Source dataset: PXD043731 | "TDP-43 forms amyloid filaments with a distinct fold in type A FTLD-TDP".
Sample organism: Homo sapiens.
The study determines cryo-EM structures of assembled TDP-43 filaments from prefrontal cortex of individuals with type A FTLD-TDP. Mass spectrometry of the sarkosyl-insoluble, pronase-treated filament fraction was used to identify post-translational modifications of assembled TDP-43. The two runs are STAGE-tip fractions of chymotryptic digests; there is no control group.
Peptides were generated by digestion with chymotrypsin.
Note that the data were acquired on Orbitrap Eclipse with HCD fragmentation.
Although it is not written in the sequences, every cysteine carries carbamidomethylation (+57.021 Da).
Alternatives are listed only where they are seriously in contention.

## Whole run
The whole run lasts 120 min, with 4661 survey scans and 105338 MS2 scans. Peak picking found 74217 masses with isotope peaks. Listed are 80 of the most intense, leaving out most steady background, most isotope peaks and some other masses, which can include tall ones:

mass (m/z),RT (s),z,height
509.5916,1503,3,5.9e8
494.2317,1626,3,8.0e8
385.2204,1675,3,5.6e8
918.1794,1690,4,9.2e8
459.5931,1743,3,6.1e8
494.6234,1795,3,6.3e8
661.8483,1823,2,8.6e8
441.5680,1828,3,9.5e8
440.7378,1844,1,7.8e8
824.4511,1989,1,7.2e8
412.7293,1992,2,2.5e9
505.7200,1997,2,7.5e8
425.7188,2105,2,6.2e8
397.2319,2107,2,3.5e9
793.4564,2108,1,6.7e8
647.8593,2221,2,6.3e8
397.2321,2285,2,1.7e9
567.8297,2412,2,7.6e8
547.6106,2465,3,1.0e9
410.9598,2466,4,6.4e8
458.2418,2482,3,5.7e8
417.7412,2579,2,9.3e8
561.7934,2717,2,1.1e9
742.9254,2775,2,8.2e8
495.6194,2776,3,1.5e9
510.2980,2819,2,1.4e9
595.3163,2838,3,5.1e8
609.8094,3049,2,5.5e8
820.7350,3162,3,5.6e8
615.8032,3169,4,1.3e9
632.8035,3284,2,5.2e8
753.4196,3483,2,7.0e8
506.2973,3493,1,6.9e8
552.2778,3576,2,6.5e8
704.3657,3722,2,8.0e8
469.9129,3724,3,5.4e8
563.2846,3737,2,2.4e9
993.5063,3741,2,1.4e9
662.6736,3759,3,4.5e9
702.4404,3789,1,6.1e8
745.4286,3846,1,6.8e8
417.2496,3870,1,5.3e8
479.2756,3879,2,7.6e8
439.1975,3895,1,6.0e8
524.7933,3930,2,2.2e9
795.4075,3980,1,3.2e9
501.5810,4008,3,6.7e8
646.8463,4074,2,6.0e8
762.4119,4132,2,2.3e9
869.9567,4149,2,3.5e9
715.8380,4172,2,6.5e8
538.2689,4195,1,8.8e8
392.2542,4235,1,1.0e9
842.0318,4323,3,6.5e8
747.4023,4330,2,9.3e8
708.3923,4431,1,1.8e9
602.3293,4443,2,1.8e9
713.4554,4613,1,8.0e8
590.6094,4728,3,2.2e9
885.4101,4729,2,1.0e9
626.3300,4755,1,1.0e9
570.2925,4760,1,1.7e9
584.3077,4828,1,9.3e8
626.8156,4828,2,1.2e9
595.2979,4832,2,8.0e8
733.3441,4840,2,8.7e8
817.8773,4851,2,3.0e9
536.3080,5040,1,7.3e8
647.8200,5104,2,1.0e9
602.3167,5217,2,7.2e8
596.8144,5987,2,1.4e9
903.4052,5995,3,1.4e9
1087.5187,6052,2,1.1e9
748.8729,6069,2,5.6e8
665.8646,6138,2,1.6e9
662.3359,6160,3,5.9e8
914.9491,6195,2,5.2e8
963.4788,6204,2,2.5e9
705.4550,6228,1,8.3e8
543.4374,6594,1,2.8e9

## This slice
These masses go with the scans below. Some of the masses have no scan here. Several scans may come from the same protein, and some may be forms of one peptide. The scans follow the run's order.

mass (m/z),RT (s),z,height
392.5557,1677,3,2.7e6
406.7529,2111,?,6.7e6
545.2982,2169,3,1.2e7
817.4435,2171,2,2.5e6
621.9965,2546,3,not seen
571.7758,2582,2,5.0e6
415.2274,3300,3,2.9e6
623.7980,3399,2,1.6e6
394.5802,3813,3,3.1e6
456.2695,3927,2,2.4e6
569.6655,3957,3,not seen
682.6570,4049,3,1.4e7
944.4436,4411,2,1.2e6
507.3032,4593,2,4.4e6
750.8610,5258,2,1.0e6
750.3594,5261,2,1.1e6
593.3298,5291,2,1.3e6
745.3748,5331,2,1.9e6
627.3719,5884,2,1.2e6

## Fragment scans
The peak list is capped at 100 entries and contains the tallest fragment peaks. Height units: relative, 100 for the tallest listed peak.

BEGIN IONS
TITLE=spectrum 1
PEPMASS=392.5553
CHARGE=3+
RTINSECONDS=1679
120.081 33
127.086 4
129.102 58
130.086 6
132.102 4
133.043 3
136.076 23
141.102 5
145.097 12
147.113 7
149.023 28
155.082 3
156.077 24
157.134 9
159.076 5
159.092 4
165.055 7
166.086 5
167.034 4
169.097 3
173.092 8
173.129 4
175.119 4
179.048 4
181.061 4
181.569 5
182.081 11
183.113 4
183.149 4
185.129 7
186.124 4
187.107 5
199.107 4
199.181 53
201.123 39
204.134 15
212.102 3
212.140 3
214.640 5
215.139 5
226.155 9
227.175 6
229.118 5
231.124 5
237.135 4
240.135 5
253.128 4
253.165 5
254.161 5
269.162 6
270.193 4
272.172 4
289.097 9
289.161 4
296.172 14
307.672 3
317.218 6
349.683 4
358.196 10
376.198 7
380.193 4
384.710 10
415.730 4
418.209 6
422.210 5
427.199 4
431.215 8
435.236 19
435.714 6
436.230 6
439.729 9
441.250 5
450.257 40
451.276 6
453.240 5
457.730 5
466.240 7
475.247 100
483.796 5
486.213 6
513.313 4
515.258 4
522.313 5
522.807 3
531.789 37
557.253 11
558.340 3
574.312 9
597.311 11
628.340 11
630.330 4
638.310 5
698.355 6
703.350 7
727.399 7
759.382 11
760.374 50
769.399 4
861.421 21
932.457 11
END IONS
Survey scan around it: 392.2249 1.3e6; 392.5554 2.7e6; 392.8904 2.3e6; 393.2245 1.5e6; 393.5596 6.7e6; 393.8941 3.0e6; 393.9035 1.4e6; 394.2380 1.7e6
Matched peaks: {"182.08": "y1 +Y", "435.24": "y3 +PR", "296.17": "y4^2 +R", "439.73": "y7^2 +TGE", "475.25": "y8^2 +A", "531.79": "y9^2 +I", "227.18": "b2 +LI", "418.21": "y3-NH3", "574.31": "y4-NH3", "703.35": "y5-NH3", "760.37": "y6-NH3", "861.42": "y7-NH3", "431.22": "y7-NH3^2", "932.46": "y8-NH3", "466.24": "y8-H2O^2", "199.18": "a2", "136.08": "imm Y"}
Rank 1: LIATGERPRY (prob. 99%)
Source protein: Thioredoxin reductase 1, cytoplasmic (TXNRD1, Q16881)

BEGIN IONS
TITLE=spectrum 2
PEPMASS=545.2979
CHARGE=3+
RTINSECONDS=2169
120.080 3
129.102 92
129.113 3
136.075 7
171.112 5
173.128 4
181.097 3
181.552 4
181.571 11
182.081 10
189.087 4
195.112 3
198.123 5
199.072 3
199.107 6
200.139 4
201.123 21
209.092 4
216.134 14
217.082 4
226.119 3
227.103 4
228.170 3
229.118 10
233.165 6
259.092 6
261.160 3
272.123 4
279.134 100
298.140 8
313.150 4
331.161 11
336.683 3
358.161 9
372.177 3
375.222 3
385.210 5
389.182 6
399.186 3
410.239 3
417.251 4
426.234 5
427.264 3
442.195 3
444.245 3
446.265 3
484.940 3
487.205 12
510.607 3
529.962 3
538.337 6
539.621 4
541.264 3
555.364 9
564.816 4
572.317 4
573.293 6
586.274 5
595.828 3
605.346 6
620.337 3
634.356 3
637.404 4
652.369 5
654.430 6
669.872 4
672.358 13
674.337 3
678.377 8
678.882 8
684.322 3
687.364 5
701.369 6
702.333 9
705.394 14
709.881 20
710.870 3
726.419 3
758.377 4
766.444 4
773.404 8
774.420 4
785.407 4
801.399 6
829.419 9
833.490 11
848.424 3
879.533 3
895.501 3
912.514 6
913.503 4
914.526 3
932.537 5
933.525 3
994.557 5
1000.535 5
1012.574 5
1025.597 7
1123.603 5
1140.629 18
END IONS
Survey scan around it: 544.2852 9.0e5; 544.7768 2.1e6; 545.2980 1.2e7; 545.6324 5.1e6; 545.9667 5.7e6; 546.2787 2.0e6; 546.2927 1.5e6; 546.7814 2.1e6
Matched peaks: {"182.08": "y1 +Y", "279.13": "y2 +P", "634.36": "y5 +KVQ", "705.39": "y6 +A", "833.49": "y7 +K", "417.25": "y7^2", "595.83": "y10^2 +EEV", "652.37": "y11^2 +L", "709.88": "y12^2 +D", "216.13": "b2 +SK", "331.16": "b3 +D", "444.25": "b4 +L", "573.29": "b5 +E", "702.33": "b6 +E", "801.40": "b7 +V", "1000.54": "b9 +KA", "564.82": "b10^2 +K", "678.38": "b12^2 +VQ", "389.18": "y3-H2O", "701.37": "y12-NH3^2", "198.12": "b2-H2O", "199.11": "b2-NH3", "313.15": "b3-H2O", "426.23": "b4-H2O", "684.32": "b6-H2O", "605.35": "b11-H2O^2", "669.87": "b12-NH3^2", "674.34": "a6", "773.40": "a7", "539.62": "parent-NH3^3", "358.16": "internal-DLE", "372.18": "internal-LEE", "427.26": "internal-AKVQ", "487.21": "internal-DLEE", "136.08": "imm Y", "678.88": "b12^2 13C"}
Rank 1: SKDLEEVKAKVQPY (prob. 99%)
Source protein: Apolipoprotein A-I (APOA1, P02647)

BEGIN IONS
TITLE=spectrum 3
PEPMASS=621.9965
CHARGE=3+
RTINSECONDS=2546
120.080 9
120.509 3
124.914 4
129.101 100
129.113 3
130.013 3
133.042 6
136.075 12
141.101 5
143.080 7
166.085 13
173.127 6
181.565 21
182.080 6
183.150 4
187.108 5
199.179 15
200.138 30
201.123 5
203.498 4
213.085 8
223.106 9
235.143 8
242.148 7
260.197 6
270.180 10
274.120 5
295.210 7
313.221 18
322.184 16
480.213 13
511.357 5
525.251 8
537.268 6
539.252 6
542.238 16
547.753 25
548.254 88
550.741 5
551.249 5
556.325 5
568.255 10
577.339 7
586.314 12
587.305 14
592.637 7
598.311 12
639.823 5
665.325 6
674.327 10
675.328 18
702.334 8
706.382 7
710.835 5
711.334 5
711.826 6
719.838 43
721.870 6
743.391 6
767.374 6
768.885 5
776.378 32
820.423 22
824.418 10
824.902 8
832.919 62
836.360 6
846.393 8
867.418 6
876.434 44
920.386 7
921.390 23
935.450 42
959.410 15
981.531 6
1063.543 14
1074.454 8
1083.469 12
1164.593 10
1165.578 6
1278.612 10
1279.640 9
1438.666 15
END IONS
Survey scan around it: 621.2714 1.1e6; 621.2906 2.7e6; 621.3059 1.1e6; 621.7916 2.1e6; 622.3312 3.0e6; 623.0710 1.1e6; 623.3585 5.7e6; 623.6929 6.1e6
Matched peaks: {"166.09": "y1 +F", "223.11": "y2 +G", "577.34": "y5 +RVV", "706.38": "y6 +E", "820.42": "y7 +N", "935.45": "y8 +D", "1063.54": "y9 +K", "1164.59": "y10 +T", "639.82": "y11^2 +N", "1438.67": "y12 +C", "719.84": "y12^2", "776.38": "y13^2 +I", "832.92": "y14^2 +I", "598.31": "y15^3 +K", "200.14": "b2 +AK", "313.22": "b3 +I", "710.84": "y12-H2O^2", "767.37": "y13-H2O^2", "295.21": "b3-H2O", "120.08": "imm F", "129.11": "imm R", "133.04": "imm C(cam)", "711.33": "y12-H2O^2 13C"}
Rank 1: AKIICNTKDNERVVGF (prob. 99%)
Source protein: Thioredoxin reductase 1, cytoplasmic (TXNRD1, Q16881)

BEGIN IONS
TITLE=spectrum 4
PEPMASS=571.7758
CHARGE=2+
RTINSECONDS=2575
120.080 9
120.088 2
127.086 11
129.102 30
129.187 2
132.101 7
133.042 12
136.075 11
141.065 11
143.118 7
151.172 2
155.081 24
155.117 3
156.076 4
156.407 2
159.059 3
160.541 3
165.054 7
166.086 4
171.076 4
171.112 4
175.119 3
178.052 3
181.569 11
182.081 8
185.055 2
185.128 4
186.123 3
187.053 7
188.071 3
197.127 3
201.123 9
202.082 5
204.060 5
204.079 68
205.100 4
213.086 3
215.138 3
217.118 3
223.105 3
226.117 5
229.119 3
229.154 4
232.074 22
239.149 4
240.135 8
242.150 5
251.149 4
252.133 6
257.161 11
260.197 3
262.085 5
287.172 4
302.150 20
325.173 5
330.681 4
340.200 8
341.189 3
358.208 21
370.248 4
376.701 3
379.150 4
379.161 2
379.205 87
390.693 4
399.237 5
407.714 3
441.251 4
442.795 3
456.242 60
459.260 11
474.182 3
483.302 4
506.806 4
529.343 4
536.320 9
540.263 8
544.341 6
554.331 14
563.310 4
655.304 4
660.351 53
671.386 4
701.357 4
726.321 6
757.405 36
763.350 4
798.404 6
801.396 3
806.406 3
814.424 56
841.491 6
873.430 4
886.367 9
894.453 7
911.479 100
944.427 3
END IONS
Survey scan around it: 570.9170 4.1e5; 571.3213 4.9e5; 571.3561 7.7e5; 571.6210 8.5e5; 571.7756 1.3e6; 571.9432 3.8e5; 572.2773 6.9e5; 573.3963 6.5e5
Matched peaks: {"132.10": "y1 +L", "660.35": "y6", "330.68": "y6^2", "757.41": "y7 +P", "379.21": "y7^2", "814.42": "y8 +G", "407.71": "y8^2", "911.48": "y9 +P", "456.24": "y9^2", "232.07": "b2 +CA", "894.45": "y9-NH3", "133.04": "a1", "204.08": "a2", "127.09": "internal-PG-CO", "155.08": "internal-PG", "226.12": "internal-APG", "252.13": "internal-PGP"}
Rank 1: CAPGPPGRSML (prob. 90%)
Source protein: Ribonucleoprotein PTB-binding 1 (RAVER1, Q8IY67)

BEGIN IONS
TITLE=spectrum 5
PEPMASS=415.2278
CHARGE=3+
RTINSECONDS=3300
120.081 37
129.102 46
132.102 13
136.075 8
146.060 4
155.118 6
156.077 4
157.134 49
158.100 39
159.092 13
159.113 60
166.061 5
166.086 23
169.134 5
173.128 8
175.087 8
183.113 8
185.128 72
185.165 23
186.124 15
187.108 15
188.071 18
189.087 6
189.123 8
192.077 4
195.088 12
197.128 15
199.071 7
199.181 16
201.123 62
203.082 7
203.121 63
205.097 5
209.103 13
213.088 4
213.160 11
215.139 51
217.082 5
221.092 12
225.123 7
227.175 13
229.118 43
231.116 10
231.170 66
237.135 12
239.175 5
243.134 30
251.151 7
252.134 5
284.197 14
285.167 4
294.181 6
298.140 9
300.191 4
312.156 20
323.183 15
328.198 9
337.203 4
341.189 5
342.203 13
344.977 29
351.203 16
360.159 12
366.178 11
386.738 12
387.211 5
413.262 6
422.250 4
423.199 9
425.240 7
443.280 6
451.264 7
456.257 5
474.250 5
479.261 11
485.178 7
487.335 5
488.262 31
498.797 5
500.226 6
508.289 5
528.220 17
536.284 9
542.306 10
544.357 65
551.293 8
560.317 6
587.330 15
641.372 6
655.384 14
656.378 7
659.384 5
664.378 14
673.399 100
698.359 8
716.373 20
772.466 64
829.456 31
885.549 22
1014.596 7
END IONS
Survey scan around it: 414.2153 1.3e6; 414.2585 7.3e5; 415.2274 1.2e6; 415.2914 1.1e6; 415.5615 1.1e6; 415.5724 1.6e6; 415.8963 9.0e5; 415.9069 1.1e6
Matched peaks: {"166.09": "y1 +F", "294.18": "y2 +K", "351.20": "y3 +G", "488.26": "y4 +H", "587.33": "y5 +V", "716.37": "y6 +E", "829.46": "y7 +L", "229.12": "b2 +VE", "698.36": "y6-H2O", "456.26": "y8-NH3^2", "298.14": "b3-H2O", "201.12": "a2", "120.08": "imm F"}
Rank 1: VESVLEVHGKF (prob. 99%)
Source protein: Cullin-2 (CUL2, Q13617)

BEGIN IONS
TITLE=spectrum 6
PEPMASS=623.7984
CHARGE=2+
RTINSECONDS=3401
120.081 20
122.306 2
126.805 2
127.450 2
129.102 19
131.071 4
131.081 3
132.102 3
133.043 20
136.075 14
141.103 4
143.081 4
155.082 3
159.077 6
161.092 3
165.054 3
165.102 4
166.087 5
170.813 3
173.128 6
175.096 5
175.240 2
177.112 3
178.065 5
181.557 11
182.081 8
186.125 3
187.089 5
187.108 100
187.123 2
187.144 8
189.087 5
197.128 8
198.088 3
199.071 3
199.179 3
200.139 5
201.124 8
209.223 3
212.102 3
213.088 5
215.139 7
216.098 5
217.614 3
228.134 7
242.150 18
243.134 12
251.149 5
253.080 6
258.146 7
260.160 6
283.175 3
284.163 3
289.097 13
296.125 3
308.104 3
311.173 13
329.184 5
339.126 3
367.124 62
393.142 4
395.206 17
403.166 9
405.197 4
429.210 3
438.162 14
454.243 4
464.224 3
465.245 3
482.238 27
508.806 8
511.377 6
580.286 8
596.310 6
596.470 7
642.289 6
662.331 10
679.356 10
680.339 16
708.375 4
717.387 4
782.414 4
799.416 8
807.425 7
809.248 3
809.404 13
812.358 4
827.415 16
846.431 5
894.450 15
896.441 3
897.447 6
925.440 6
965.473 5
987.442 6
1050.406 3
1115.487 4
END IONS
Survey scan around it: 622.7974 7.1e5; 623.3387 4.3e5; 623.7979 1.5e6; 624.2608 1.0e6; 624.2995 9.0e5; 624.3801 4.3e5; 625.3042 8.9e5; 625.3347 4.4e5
Matched peaks: {"132.10": "y1 +L", "260.16": "y2 +Q", "580.29": "y10^2", "159.08": "b2 +SA", "258.15": "b3 +V", "395.21": "b4 +H", "482.24": "b5 +S", "680.34": "b7 +PT", "827.42": "b8 +F", "987.44": "b9 +C", "1115.49": "b10 +Q", "242.15": "y2-H2O", "243.13": "y2-NH3", "403.17": "y3-NH3", "464.22": "b5-H2O", "662.33": "b7-H2O", "809.40": "b8-H2O", "405.20": "b8-H2O^2", "131.08": "a2", "454.24": "a5", "799.42": "a8", "120.08": "imm F", "133.04": "imm C(cam)"}
Rank 1: SAVHSPTFCQL (prob. 99%)
Source protein: Ribonucleoprotein PTB-binding 1 (RAVER1, Q8IY67)

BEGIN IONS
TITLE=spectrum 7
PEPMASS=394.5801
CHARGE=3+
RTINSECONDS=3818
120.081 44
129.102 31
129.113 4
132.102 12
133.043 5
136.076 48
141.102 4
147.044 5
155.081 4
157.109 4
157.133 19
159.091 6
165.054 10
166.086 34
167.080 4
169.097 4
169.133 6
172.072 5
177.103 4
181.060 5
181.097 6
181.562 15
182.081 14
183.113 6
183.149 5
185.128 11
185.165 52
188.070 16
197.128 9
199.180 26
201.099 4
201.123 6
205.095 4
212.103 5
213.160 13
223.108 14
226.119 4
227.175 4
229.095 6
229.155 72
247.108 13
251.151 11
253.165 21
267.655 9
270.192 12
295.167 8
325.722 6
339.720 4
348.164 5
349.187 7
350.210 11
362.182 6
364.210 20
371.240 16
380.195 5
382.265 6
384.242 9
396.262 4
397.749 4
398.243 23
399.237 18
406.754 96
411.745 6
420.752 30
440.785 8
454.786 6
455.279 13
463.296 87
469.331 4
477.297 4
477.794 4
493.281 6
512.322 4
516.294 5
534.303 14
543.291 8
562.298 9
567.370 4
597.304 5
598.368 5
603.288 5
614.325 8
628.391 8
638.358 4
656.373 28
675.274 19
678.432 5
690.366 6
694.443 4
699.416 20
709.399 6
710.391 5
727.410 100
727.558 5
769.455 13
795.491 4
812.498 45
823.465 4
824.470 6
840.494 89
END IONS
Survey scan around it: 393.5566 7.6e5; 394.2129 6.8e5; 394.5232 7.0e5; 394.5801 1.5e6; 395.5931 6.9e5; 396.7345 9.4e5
Matched peaks: {"132.10": "y1 +L", "229.16": "y2 +P", "185.13": "b2 +LA", "469.33": "b4 +KR", "598.37": "b5 +E", "727.41": "b6 +E", "364.21": "b6^2", "840.49": "b7 +L", "420.75": "b7^2", "477.30": "b8^2 +I", "709.40": "b6-H2O", "710.39": "b6-NH3", "823.47": "b7-NH3", "411.75": "b7-H2O^2", "157.13": "a2", "699.42": "a6", "812.50": "a7", "543.29": "internal-KREE", "129.11": "imm R", "477.79": "b8^2 13C"}
Rank 1: LAKREELIPL (prob. 99%)
Source protein: RAB11-binding protein RELCH (RELCH, Q9P260)

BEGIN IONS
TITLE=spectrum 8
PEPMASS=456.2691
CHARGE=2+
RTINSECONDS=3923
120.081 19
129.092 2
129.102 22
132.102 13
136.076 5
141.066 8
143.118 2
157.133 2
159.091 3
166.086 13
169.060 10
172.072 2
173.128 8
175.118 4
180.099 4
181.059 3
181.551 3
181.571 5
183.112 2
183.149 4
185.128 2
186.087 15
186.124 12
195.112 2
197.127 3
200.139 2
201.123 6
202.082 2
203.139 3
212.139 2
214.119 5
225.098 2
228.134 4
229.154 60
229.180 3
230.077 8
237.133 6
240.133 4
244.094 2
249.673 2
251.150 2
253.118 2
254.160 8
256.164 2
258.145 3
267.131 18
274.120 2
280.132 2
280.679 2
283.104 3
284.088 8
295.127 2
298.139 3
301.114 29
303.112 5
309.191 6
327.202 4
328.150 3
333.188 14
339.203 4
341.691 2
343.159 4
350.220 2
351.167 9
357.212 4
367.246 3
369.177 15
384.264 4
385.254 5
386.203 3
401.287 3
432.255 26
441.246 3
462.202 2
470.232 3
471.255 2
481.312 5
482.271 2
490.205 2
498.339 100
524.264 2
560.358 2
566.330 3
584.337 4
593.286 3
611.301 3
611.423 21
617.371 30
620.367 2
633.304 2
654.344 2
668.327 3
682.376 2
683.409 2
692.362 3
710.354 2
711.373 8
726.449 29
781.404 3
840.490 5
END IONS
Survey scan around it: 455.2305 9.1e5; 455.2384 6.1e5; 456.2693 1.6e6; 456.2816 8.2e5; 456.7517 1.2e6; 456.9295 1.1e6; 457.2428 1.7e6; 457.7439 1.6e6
Matched peaks: {"132.10": "y1 +L", "401.29": "y3 +RI", "498.34": "y4 +P", "249.67": "y4^2", "611.42": "y5 +I", "726.45": "y6 +D", "840.49": "y7 +N", "186.09": "b2 +AN", "301.11": "b3 +D", "384.26": "y3-NH3", "481.31": "y4-NH3", "169.06": "b2-NH3", "283.10": "b3-H2O", "284.09": "b3-NH3", "343.16": "internal-NDI", "367.25": "internal-IPR", "482.27": "internal-DIPR"}
Rank 1: ANDIPRIL (prob. 99%)
Source protein: Ras-related protein Rab-33B (RAB33B, Q9H082)

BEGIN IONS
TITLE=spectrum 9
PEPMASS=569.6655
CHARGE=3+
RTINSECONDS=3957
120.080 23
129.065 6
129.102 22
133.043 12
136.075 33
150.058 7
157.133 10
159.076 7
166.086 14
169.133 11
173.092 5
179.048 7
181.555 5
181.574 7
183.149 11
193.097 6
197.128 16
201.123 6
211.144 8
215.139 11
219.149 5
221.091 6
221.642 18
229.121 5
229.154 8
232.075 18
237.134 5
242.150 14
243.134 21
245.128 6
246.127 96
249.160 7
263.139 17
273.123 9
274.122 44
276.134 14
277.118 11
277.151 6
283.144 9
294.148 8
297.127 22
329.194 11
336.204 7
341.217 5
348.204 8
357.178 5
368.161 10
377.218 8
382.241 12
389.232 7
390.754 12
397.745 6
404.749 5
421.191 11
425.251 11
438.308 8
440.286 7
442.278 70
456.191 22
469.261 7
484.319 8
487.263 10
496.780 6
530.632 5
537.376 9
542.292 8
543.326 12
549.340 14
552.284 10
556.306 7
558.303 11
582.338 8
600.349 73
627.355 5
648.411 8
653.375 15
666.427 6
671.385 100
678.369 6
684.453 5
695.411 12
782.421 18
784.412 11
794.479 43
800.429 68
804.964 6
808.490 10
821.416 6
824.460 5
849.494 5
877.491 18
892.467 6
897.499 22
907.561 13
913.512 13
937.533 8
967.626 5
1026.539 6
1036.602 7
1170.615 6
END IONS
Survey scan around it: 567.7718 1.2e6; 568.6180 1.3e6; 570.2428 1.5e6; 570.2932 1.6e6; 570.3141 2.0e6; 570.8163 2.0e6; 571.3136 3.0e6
Matched peaks: {"442.28": "y4", "221.64": "y4^2", "543.33": "y5 +T", "600.35": "y6 +G", "671.39": "y7 +A", "800.43": "y8 +E", "913.51": "y9 +I", "1170.62": "y11 +EQ", "197.13": "b2 +VP", "438.31": "b4 +IK", "537.38": "b5 +V", "666.43": "b6 +E", "794.48": "b7 +Q", "397.75": "b7^2", "907.56": "b8 +I", "1036.60": "b9 +E", "425.25": "y4-NH3", "582.34": "y6-H2O", "653.38": "y7-H2O", "782.42": "y8-H2O", "211.14": "b4-NH3^2", "648.41": "b6-H2O", "389.23": "b7-NH3^2", "169.13": "a2", "357.18": "internal-VEQ", "695.41": "internal-PIKVEQ"}
Rank 1: VPIKVEQIEAGTPGRL (prob. 99%)
Source protein: Thioredoxin reductase 1, cytoplasmic (TXNRD1, Q16881)

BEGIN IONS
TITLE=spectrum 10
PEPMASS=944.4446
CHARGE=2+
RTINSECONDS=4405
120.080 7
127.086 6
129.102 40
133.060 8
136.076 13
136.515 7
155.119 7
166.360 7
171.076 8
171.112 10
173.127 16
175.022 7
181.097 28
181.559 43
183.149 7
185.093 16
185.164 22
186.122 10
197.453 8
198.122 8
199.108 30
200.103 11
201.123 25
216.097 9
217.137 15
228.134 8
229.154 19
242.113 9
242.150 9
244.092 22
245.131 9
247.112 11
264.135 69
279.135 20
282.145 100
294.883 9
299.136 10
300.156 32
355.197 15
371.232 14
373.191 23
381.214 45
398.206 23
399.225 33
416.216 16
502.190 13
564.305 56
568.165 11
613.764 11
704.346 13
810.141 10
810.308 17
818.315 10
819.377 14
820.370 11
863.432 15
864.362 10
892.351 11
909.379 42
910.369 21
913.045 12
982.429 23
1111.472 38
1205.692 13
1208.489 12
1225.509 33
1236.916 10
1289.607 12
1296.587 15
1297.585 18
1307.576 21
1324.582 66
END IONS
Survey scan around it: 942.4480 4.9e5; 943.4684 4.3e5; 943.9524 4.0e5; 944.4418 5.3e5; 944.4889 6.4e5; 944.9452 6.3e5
Matched peaks: {"564.31": "y5", "216.10": "b3 +AGS", "416.22": "b5 +TV", "704.35": "b7 +KC", "819.38": "b8 +D", "982.43": "b9 +Y", "1111.47": "b10 +E", "1225.51": "b11 +N", "1324.58": "b12 +V", "299.14": "b4-H2O", "398.21": "b5-H2O", "1208.49": "b11-NH3", "1307.58": "b12-NH3", "1296.59": "a12", "282.15": "internal-PTT-H2O", "300.16": "internal-PTT", "399.23": "internal-VPTT", "120.08": "imm F", "136.08": "imm Y", "1297.59": "a12 13C"}
Rank 1: AGSTVKCDYENVPTTVF (prob. 99%)
Source protein: Thioredoxin reductase 1, cytoplasmic (TXNRD1, Q16881)

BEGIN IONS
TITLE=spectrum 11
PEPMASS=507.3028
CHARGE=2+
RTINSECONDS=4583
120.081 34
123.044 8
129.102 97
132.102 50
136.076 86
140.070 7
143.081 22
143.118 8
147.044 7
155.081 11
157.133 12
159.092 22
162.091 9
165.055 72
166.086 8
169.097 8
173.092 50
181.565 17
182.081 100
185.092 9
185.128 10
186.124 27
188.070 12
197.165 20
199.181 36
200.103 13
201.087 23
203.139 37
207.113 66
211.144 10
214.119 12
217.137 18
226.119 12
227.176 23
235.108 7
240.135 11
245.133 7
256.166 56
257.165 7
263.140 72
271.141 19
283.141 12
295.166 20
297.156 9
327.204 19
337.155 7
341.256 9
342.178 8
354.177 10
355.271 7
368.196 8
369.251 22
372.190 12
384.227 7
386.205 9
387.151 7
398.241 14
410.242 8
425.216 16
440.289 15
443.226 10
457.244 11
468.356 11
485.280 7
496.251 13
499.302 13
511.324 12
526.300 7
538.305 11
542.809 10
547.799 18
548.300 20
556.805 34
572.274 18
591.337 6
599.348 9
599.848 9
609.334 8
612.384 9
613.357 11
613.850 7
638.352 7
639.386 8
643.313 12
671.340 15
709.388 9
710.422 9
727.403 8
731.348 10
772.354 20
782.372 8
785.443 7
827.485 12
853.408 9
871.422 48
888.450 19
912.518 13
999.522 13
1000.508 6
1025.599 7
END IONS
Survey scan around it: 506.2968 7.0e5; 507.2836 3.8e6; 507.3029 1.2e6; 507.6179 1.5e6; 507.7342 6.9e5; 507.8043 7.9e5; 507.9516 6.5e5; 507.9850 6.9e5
Matched peaks: {"132.10": "y1 +L", "203.14": "y2 +A", "143.08": "b2 +AA", "256.17": "b3 +L", "369.25": "b4 +I", "440.29": "b5 +A", "511.32": "b6 +A", "639.39": "b7 +Q", "710.42": "b8 +A", "185.13": "y2-H2O", "485.28": "y5-H2O", "341.26": "a4"}
Rank 1: AALIAAQATAL (prob. 90%)
Source protein: Ribonucleoprotein PTB-binding 1 (RAVER1, Q8IY67)

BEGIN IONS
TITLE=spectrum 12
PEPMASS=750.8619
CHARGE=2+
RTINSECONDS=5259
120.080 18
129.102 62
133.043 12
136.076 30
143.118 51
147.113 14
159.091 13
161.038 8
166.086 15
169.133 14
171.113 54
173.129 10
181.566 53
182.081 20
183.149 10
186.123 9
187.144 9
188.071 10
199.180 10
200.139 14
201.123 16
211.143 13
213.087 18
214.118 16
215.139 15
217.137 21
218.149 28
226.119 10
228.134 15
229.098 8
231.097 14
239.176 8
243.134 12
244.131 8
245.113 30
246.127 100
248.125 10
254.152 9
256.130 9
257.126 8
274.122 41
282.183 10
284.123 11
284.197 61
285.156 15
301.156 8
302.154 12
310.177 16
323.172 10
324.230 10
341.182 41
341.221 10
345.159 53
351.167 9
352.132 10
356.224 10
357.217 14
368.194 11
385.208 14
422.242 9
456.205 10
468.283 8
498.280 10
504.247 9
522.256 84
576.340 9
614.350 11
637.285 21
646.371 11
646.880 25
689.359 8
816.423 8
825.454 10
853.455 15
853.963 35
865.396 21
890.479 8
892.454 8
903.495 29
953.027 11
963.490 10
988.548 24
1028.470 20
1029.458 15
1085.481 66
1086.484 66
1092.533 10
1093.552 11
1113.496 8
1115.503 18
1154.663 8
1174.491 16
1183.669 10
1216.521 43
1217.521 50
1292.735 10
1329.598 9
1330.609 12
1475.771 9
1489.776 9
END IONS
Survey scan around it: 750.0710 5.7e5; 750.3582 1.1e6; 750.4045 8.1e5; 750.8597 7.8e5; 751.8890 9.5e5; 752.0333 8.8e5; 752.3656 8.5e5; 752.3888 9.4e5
Matched peaks: {"182.08": "y1 +Y", "310.18": "y2 +K", "522.26": "y4 +PD", "637.29": "y5 +D", "865.40": "y7 +ID", "1085.48": "y9 +GY", "1216.52": "y10 +M", "1329.60": "y11 +I", "171.11": "b2 +GI", "284.20": "b3 +I", "504.25": "y4-H2O", "143.12": "a2", "302.15": "internal-IMG", "341.18": "internal-PDK", "352.13": "internal-MGY", "136.08": "imm Y", "1086.48": "y9 13C", "1217.52": "y10 13C", "1330.61": "y11 13C"}
Rank 1: GIIMGYIDDPDKY with an M+1 precursor (prob. 99%)
Source protein: RAB11-binding protein RELCH (RELCH, Q9P260)

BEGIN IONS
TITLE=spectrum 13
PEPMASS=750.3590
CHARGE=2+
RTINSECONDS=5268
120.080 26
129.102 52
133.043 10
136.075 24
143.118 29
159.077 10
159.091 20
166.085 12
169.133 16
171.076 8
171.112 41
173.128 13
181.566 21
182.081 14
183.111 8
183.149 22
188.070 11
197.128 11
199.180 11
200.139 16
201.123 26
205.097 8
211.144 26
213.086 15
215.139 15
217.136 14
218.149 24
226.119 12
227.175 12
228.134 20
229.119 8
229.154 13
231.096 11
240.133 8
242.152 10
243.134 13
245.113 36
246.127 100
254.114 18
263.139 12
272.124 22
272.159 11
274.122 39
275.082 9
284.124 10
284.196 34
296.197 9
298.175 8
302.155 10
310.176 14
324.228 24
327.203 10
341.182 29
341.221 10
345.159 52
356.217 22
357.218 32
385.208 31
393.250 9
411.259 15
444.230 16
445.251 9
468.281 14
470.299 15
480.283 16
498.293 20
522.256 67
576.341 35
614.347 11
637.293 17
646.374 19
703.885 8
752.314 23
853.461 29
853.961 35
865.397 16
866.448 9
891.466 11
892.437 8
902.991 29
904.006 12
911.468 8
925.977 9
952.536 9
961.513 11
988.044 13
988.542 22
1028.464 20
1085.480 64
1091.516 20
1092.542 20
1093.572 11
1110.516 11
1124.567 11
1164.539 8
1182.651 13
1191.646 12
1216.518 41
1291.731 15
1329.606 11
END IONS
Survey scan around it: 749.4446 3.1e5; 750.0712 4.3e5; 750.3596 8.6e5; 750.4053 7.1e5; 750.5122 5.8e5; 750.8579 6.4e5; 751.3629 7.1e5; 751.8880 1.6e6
Matched peaks: {"182.08": "y1 +Y", "310.18": "y2 +K", "522.26": "y4 +PD", "637.29": "y5 +D", "752.31": "y6 +D", "865.40": "y7 +I", "1028.46": "y8 +Y", "1085.48": "y9 +G", "1216.52": "y10 +M", "1329.61": "y11 +I", "171.11": "b2 +GI", "284.20": "b3 +I", "143.12": "a2", "302.16": "internal-IMG", "341.18": "internal-PDK", "136.08": "imm Y"}
Rank 1: GIIMGYIDDPDKY (prob. 99%)
Source protein: RAB11-binding protein RELCH (RELCH, Q9P260)

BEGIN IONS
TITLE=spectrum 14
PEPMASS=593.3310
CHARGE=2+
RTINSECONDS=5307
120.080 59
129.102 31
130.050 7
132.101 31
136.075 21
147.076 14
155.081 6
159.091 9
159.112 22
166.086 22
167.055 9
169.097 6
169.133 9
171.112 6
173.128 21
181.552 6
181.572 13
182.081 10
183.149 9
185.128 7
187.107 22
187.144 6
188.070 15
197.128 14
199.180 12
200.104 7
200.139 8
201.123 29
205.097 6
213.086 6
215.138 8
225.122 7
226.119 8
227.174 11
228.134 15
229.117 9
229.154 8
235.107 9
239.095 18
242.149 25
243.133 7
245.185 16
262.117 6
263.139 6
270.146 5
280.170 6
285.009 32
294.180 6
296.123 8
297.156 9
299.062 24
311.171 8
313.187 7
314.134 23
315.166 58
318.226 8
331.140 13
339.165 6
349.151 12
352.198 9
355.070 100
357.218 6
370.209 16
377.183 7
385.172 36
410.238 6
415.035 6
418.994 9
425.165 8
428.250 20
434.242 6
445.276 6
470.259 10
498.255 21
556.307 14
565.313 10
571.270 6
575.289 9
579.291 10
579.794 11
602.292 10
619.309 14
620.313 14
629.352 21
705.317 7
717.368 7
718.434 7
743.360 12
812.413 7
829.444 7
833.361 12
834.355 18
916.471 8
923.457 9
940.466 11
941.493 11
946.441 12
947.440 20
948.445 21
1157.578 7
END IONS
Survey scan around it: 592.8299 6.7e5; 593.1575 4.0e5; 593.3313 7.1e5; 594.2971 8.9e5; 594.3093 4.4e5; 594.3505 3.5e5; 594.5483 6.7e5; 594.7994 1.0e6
Matched peaks: {"132.10": "y1 +L", "245.19": "y2 +L", "629.35": "y6", "187.11": "b2 +SV", "315.17": "b3 +Q", "428.25": "b4 +L", "556.31": "b5 +Q", "940.47": "b9", "227.17": "y2-H2O", "169.10": "b2-H2O", "297.16": "b3-H2O", "410.24": "b4-H2O", "159.11": "a2"}
Rank 1: SVQLQPTDALL with an M+1 precursor (prob. 99%)
Source protein: Ribonucleoprotein PTB-binding 1 (RAVER1, Q8IY67)

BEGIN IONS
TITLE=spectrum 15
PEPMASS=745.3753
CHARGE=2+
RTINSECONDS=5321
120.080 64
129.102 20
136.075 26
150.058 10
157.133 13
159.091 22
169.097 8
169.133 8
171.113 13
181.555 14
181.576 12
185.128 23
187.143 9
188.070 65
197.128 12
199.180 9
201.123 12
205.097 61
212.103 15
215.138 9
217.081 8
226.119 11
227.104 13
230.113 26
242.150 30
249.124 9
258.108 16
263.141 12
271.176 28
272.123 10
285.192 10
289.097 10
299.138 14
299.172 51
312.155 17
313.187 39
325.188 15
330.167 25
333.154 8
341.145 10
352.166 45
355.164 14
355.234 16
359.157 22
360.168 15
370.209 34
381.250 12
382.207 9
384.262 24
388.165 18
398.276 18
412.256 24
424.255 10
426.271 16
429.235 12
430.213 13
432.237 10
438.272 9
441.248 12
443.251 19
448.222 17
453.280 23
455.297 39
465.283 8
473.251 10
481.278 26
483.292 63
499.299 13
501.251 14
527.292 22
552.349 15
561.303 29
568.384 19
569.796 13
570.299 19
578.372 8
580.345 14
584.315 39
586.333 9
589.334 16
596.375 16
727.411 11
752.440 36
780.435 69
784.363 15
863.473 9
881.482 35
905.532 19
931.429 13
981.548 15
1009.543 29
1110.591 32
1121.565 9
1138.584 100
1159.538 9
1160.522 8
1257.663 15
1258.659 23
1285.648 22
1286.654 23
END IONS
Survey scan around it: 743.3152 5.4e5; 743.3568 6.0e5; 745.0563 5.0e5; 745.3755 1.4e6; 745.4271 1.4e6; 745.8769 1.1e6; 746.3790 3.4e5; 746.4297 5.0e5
Matched peaks: {"205.10": "y1 +W", "352.17": "y2 +F", "527.29": "b4", "584.32": "b5 +G", "780.44": "b7 +PV", "881.48": "b8 +T", "441.25": "b8^2", "1009.54": "b9 +Q", "1138.58": "b10 +E", "569.80": "b10^2", "1285.65": "b11 +F", "382.21": "b7-NH3^2", "863.47": "b8-H2O", "432.24": "b8-H2O^2", "1121.57": "b10-NH3", "499.30": "a4", "752.44": "a7", "981.55": "a9", "1110.59": "a10", "1257.66": "a11", "299.17": "internal-QLG", "341.15": "internal-TQE-H2O", "359.16": "internal-TQE", "120.08": "imm F", "159.09": "imm W", "1286.65": "b11 13C"}
Rank 1: REQLGPVTQEFW (prob. 99%)
Source protein: Apolipoprotein A-I (APOA1, P02647)

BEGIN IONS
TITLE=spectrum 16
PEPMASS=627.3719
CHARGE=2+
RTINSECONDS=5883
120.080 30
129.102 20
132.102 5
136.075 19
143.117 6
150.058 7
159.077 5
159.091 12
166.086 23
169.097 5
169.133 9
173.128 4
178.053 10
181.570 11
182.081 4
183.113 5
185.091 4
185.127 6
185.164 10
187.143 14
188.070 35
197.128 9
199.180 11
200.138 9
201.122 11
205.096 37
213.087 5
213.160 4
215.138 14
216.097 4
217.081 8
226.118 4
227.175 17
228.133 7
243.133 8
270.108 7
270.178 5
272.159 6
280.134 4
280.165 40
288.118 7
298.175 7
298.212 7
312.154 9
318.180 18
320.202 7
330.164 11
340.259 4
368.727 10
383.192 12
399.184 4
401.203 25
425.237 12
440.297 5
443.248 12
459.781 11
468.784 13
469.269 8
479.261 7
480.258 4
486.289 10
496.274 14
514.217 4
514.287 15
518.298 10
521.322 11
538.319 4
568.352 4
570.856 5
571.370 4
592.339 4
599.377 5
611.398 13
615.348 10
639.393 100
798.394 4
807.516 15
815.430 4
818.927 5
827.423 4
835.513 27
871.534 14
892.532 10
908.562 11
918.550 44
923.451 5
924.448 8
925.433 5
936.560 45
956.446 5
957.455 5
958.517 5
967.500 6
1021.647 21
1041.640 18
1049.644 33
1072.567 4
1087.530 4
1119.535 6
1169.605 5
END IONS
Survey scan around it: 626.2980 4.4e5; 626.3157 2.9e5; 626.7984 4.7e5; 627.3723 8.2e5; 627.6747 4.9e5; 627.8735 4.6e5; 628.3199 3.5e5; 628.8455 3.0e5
Matched peaks: {"205.10": "y1 +W", "318.18": "y2 +L", "518.30": "y4 +VT", "615.35": "y5 +P", "440.30": "b4", "568.35": "b6 +AG", "639.39": "b7 +A", "320.20": "b7^2", "368.73": "b8^2 +P", "835.51": "b9 +V", "936.56": "b10 +T", "468.78": "b10^2", "1049.64": "b11 +L", "918.55": "b10-H2O", "459.78": "b10-H2O^2", "611.40": "a7", "807.52": "a9", "908.56": "a10", "1021.65": "a11", "226.12": "internal-GAP", "280.17": "internal-PVT-H2O", "298.18": "internal-PVT", "159.09": "imm W"}
Rank 1: RVAIAGAPVTLW (prob. 99%)
Source protein: Dipeptidyl peptidase 8 (DPP8, Q6V1X1)

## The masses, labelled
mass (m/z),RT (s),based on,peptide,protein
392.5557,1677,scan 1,LIATGERPRY,TXNRD1
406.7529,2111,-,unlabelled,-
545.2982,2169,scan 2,SKDLEEVKAKVQPY,APOA1
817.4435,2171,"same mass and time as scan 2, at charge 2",SKDLEEVKAKVQPY,APOA1
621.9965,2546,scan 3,AKIICNTKDNERVVGF,TXNRD1
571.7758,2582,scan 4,CAPGPPGRSML,RAVER1
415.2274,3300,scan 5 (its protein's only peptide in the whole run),VESVLEVHGKF,CUL2 (rests on one peptide)
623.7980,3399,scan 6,SAVHSPTFCQL,RAVER1
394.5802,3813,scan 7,LAKREELIPL,RELCH
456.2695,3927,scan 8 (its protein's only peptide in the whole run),ANDIPRIL,RAB33B (rests on one peptide)
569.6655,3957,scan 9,VPIKVEQIEAGTPGRL,TXNRD1
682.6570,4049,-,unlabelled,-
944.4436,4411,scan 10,AGSTVKCDYENVPTTVF,TXNRD1
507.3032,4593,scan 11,AALIAAQATAL,RAVER1
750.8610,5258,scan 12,GIIMGYIDDPDKY with an M+1 precursor,RELCH
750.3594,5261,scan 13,GIIMGYIDDPDKY,RELCH
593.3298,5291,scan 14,SVQLQPTDALL with an M+1 precursor,RAVER1
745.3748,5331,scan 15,REQLGPVTQEFW,APOA1
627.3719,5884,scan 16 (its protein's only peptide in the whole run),RVAIAGAPVTLW,DPP8 (rests on one peptide)

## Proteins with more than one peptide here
- Scans 1, 3, 9 and 10: 4 peptides of Thioredoxin reductase 1, cytoplasmic (TXNRD1, Q16881). These scans cover residues 308-317, 402-417, 509-525 and 573-588 of its 649 residues.
- Scans 2 and 15: 2 peptides of Apolipoprotein A-I (APOA1, P02647). These scans cover residues 85-96 and 111-124 of its 267 residues.
- Scans 4, 6, 11 and 14: 4 peptides of Ribonucleoprotein PTB-binding 1 (RAVER1, Q8IY67). These scans cover residues 124-134, 243-253 and 297-318 of its 606 residues.
- Scans 7, 12 and 13: 2 peptides of RAB11-binding protein RELCH (RELCH, Q9P260). These scans cover residues 536-545 and 665-677 of its 1216 residues.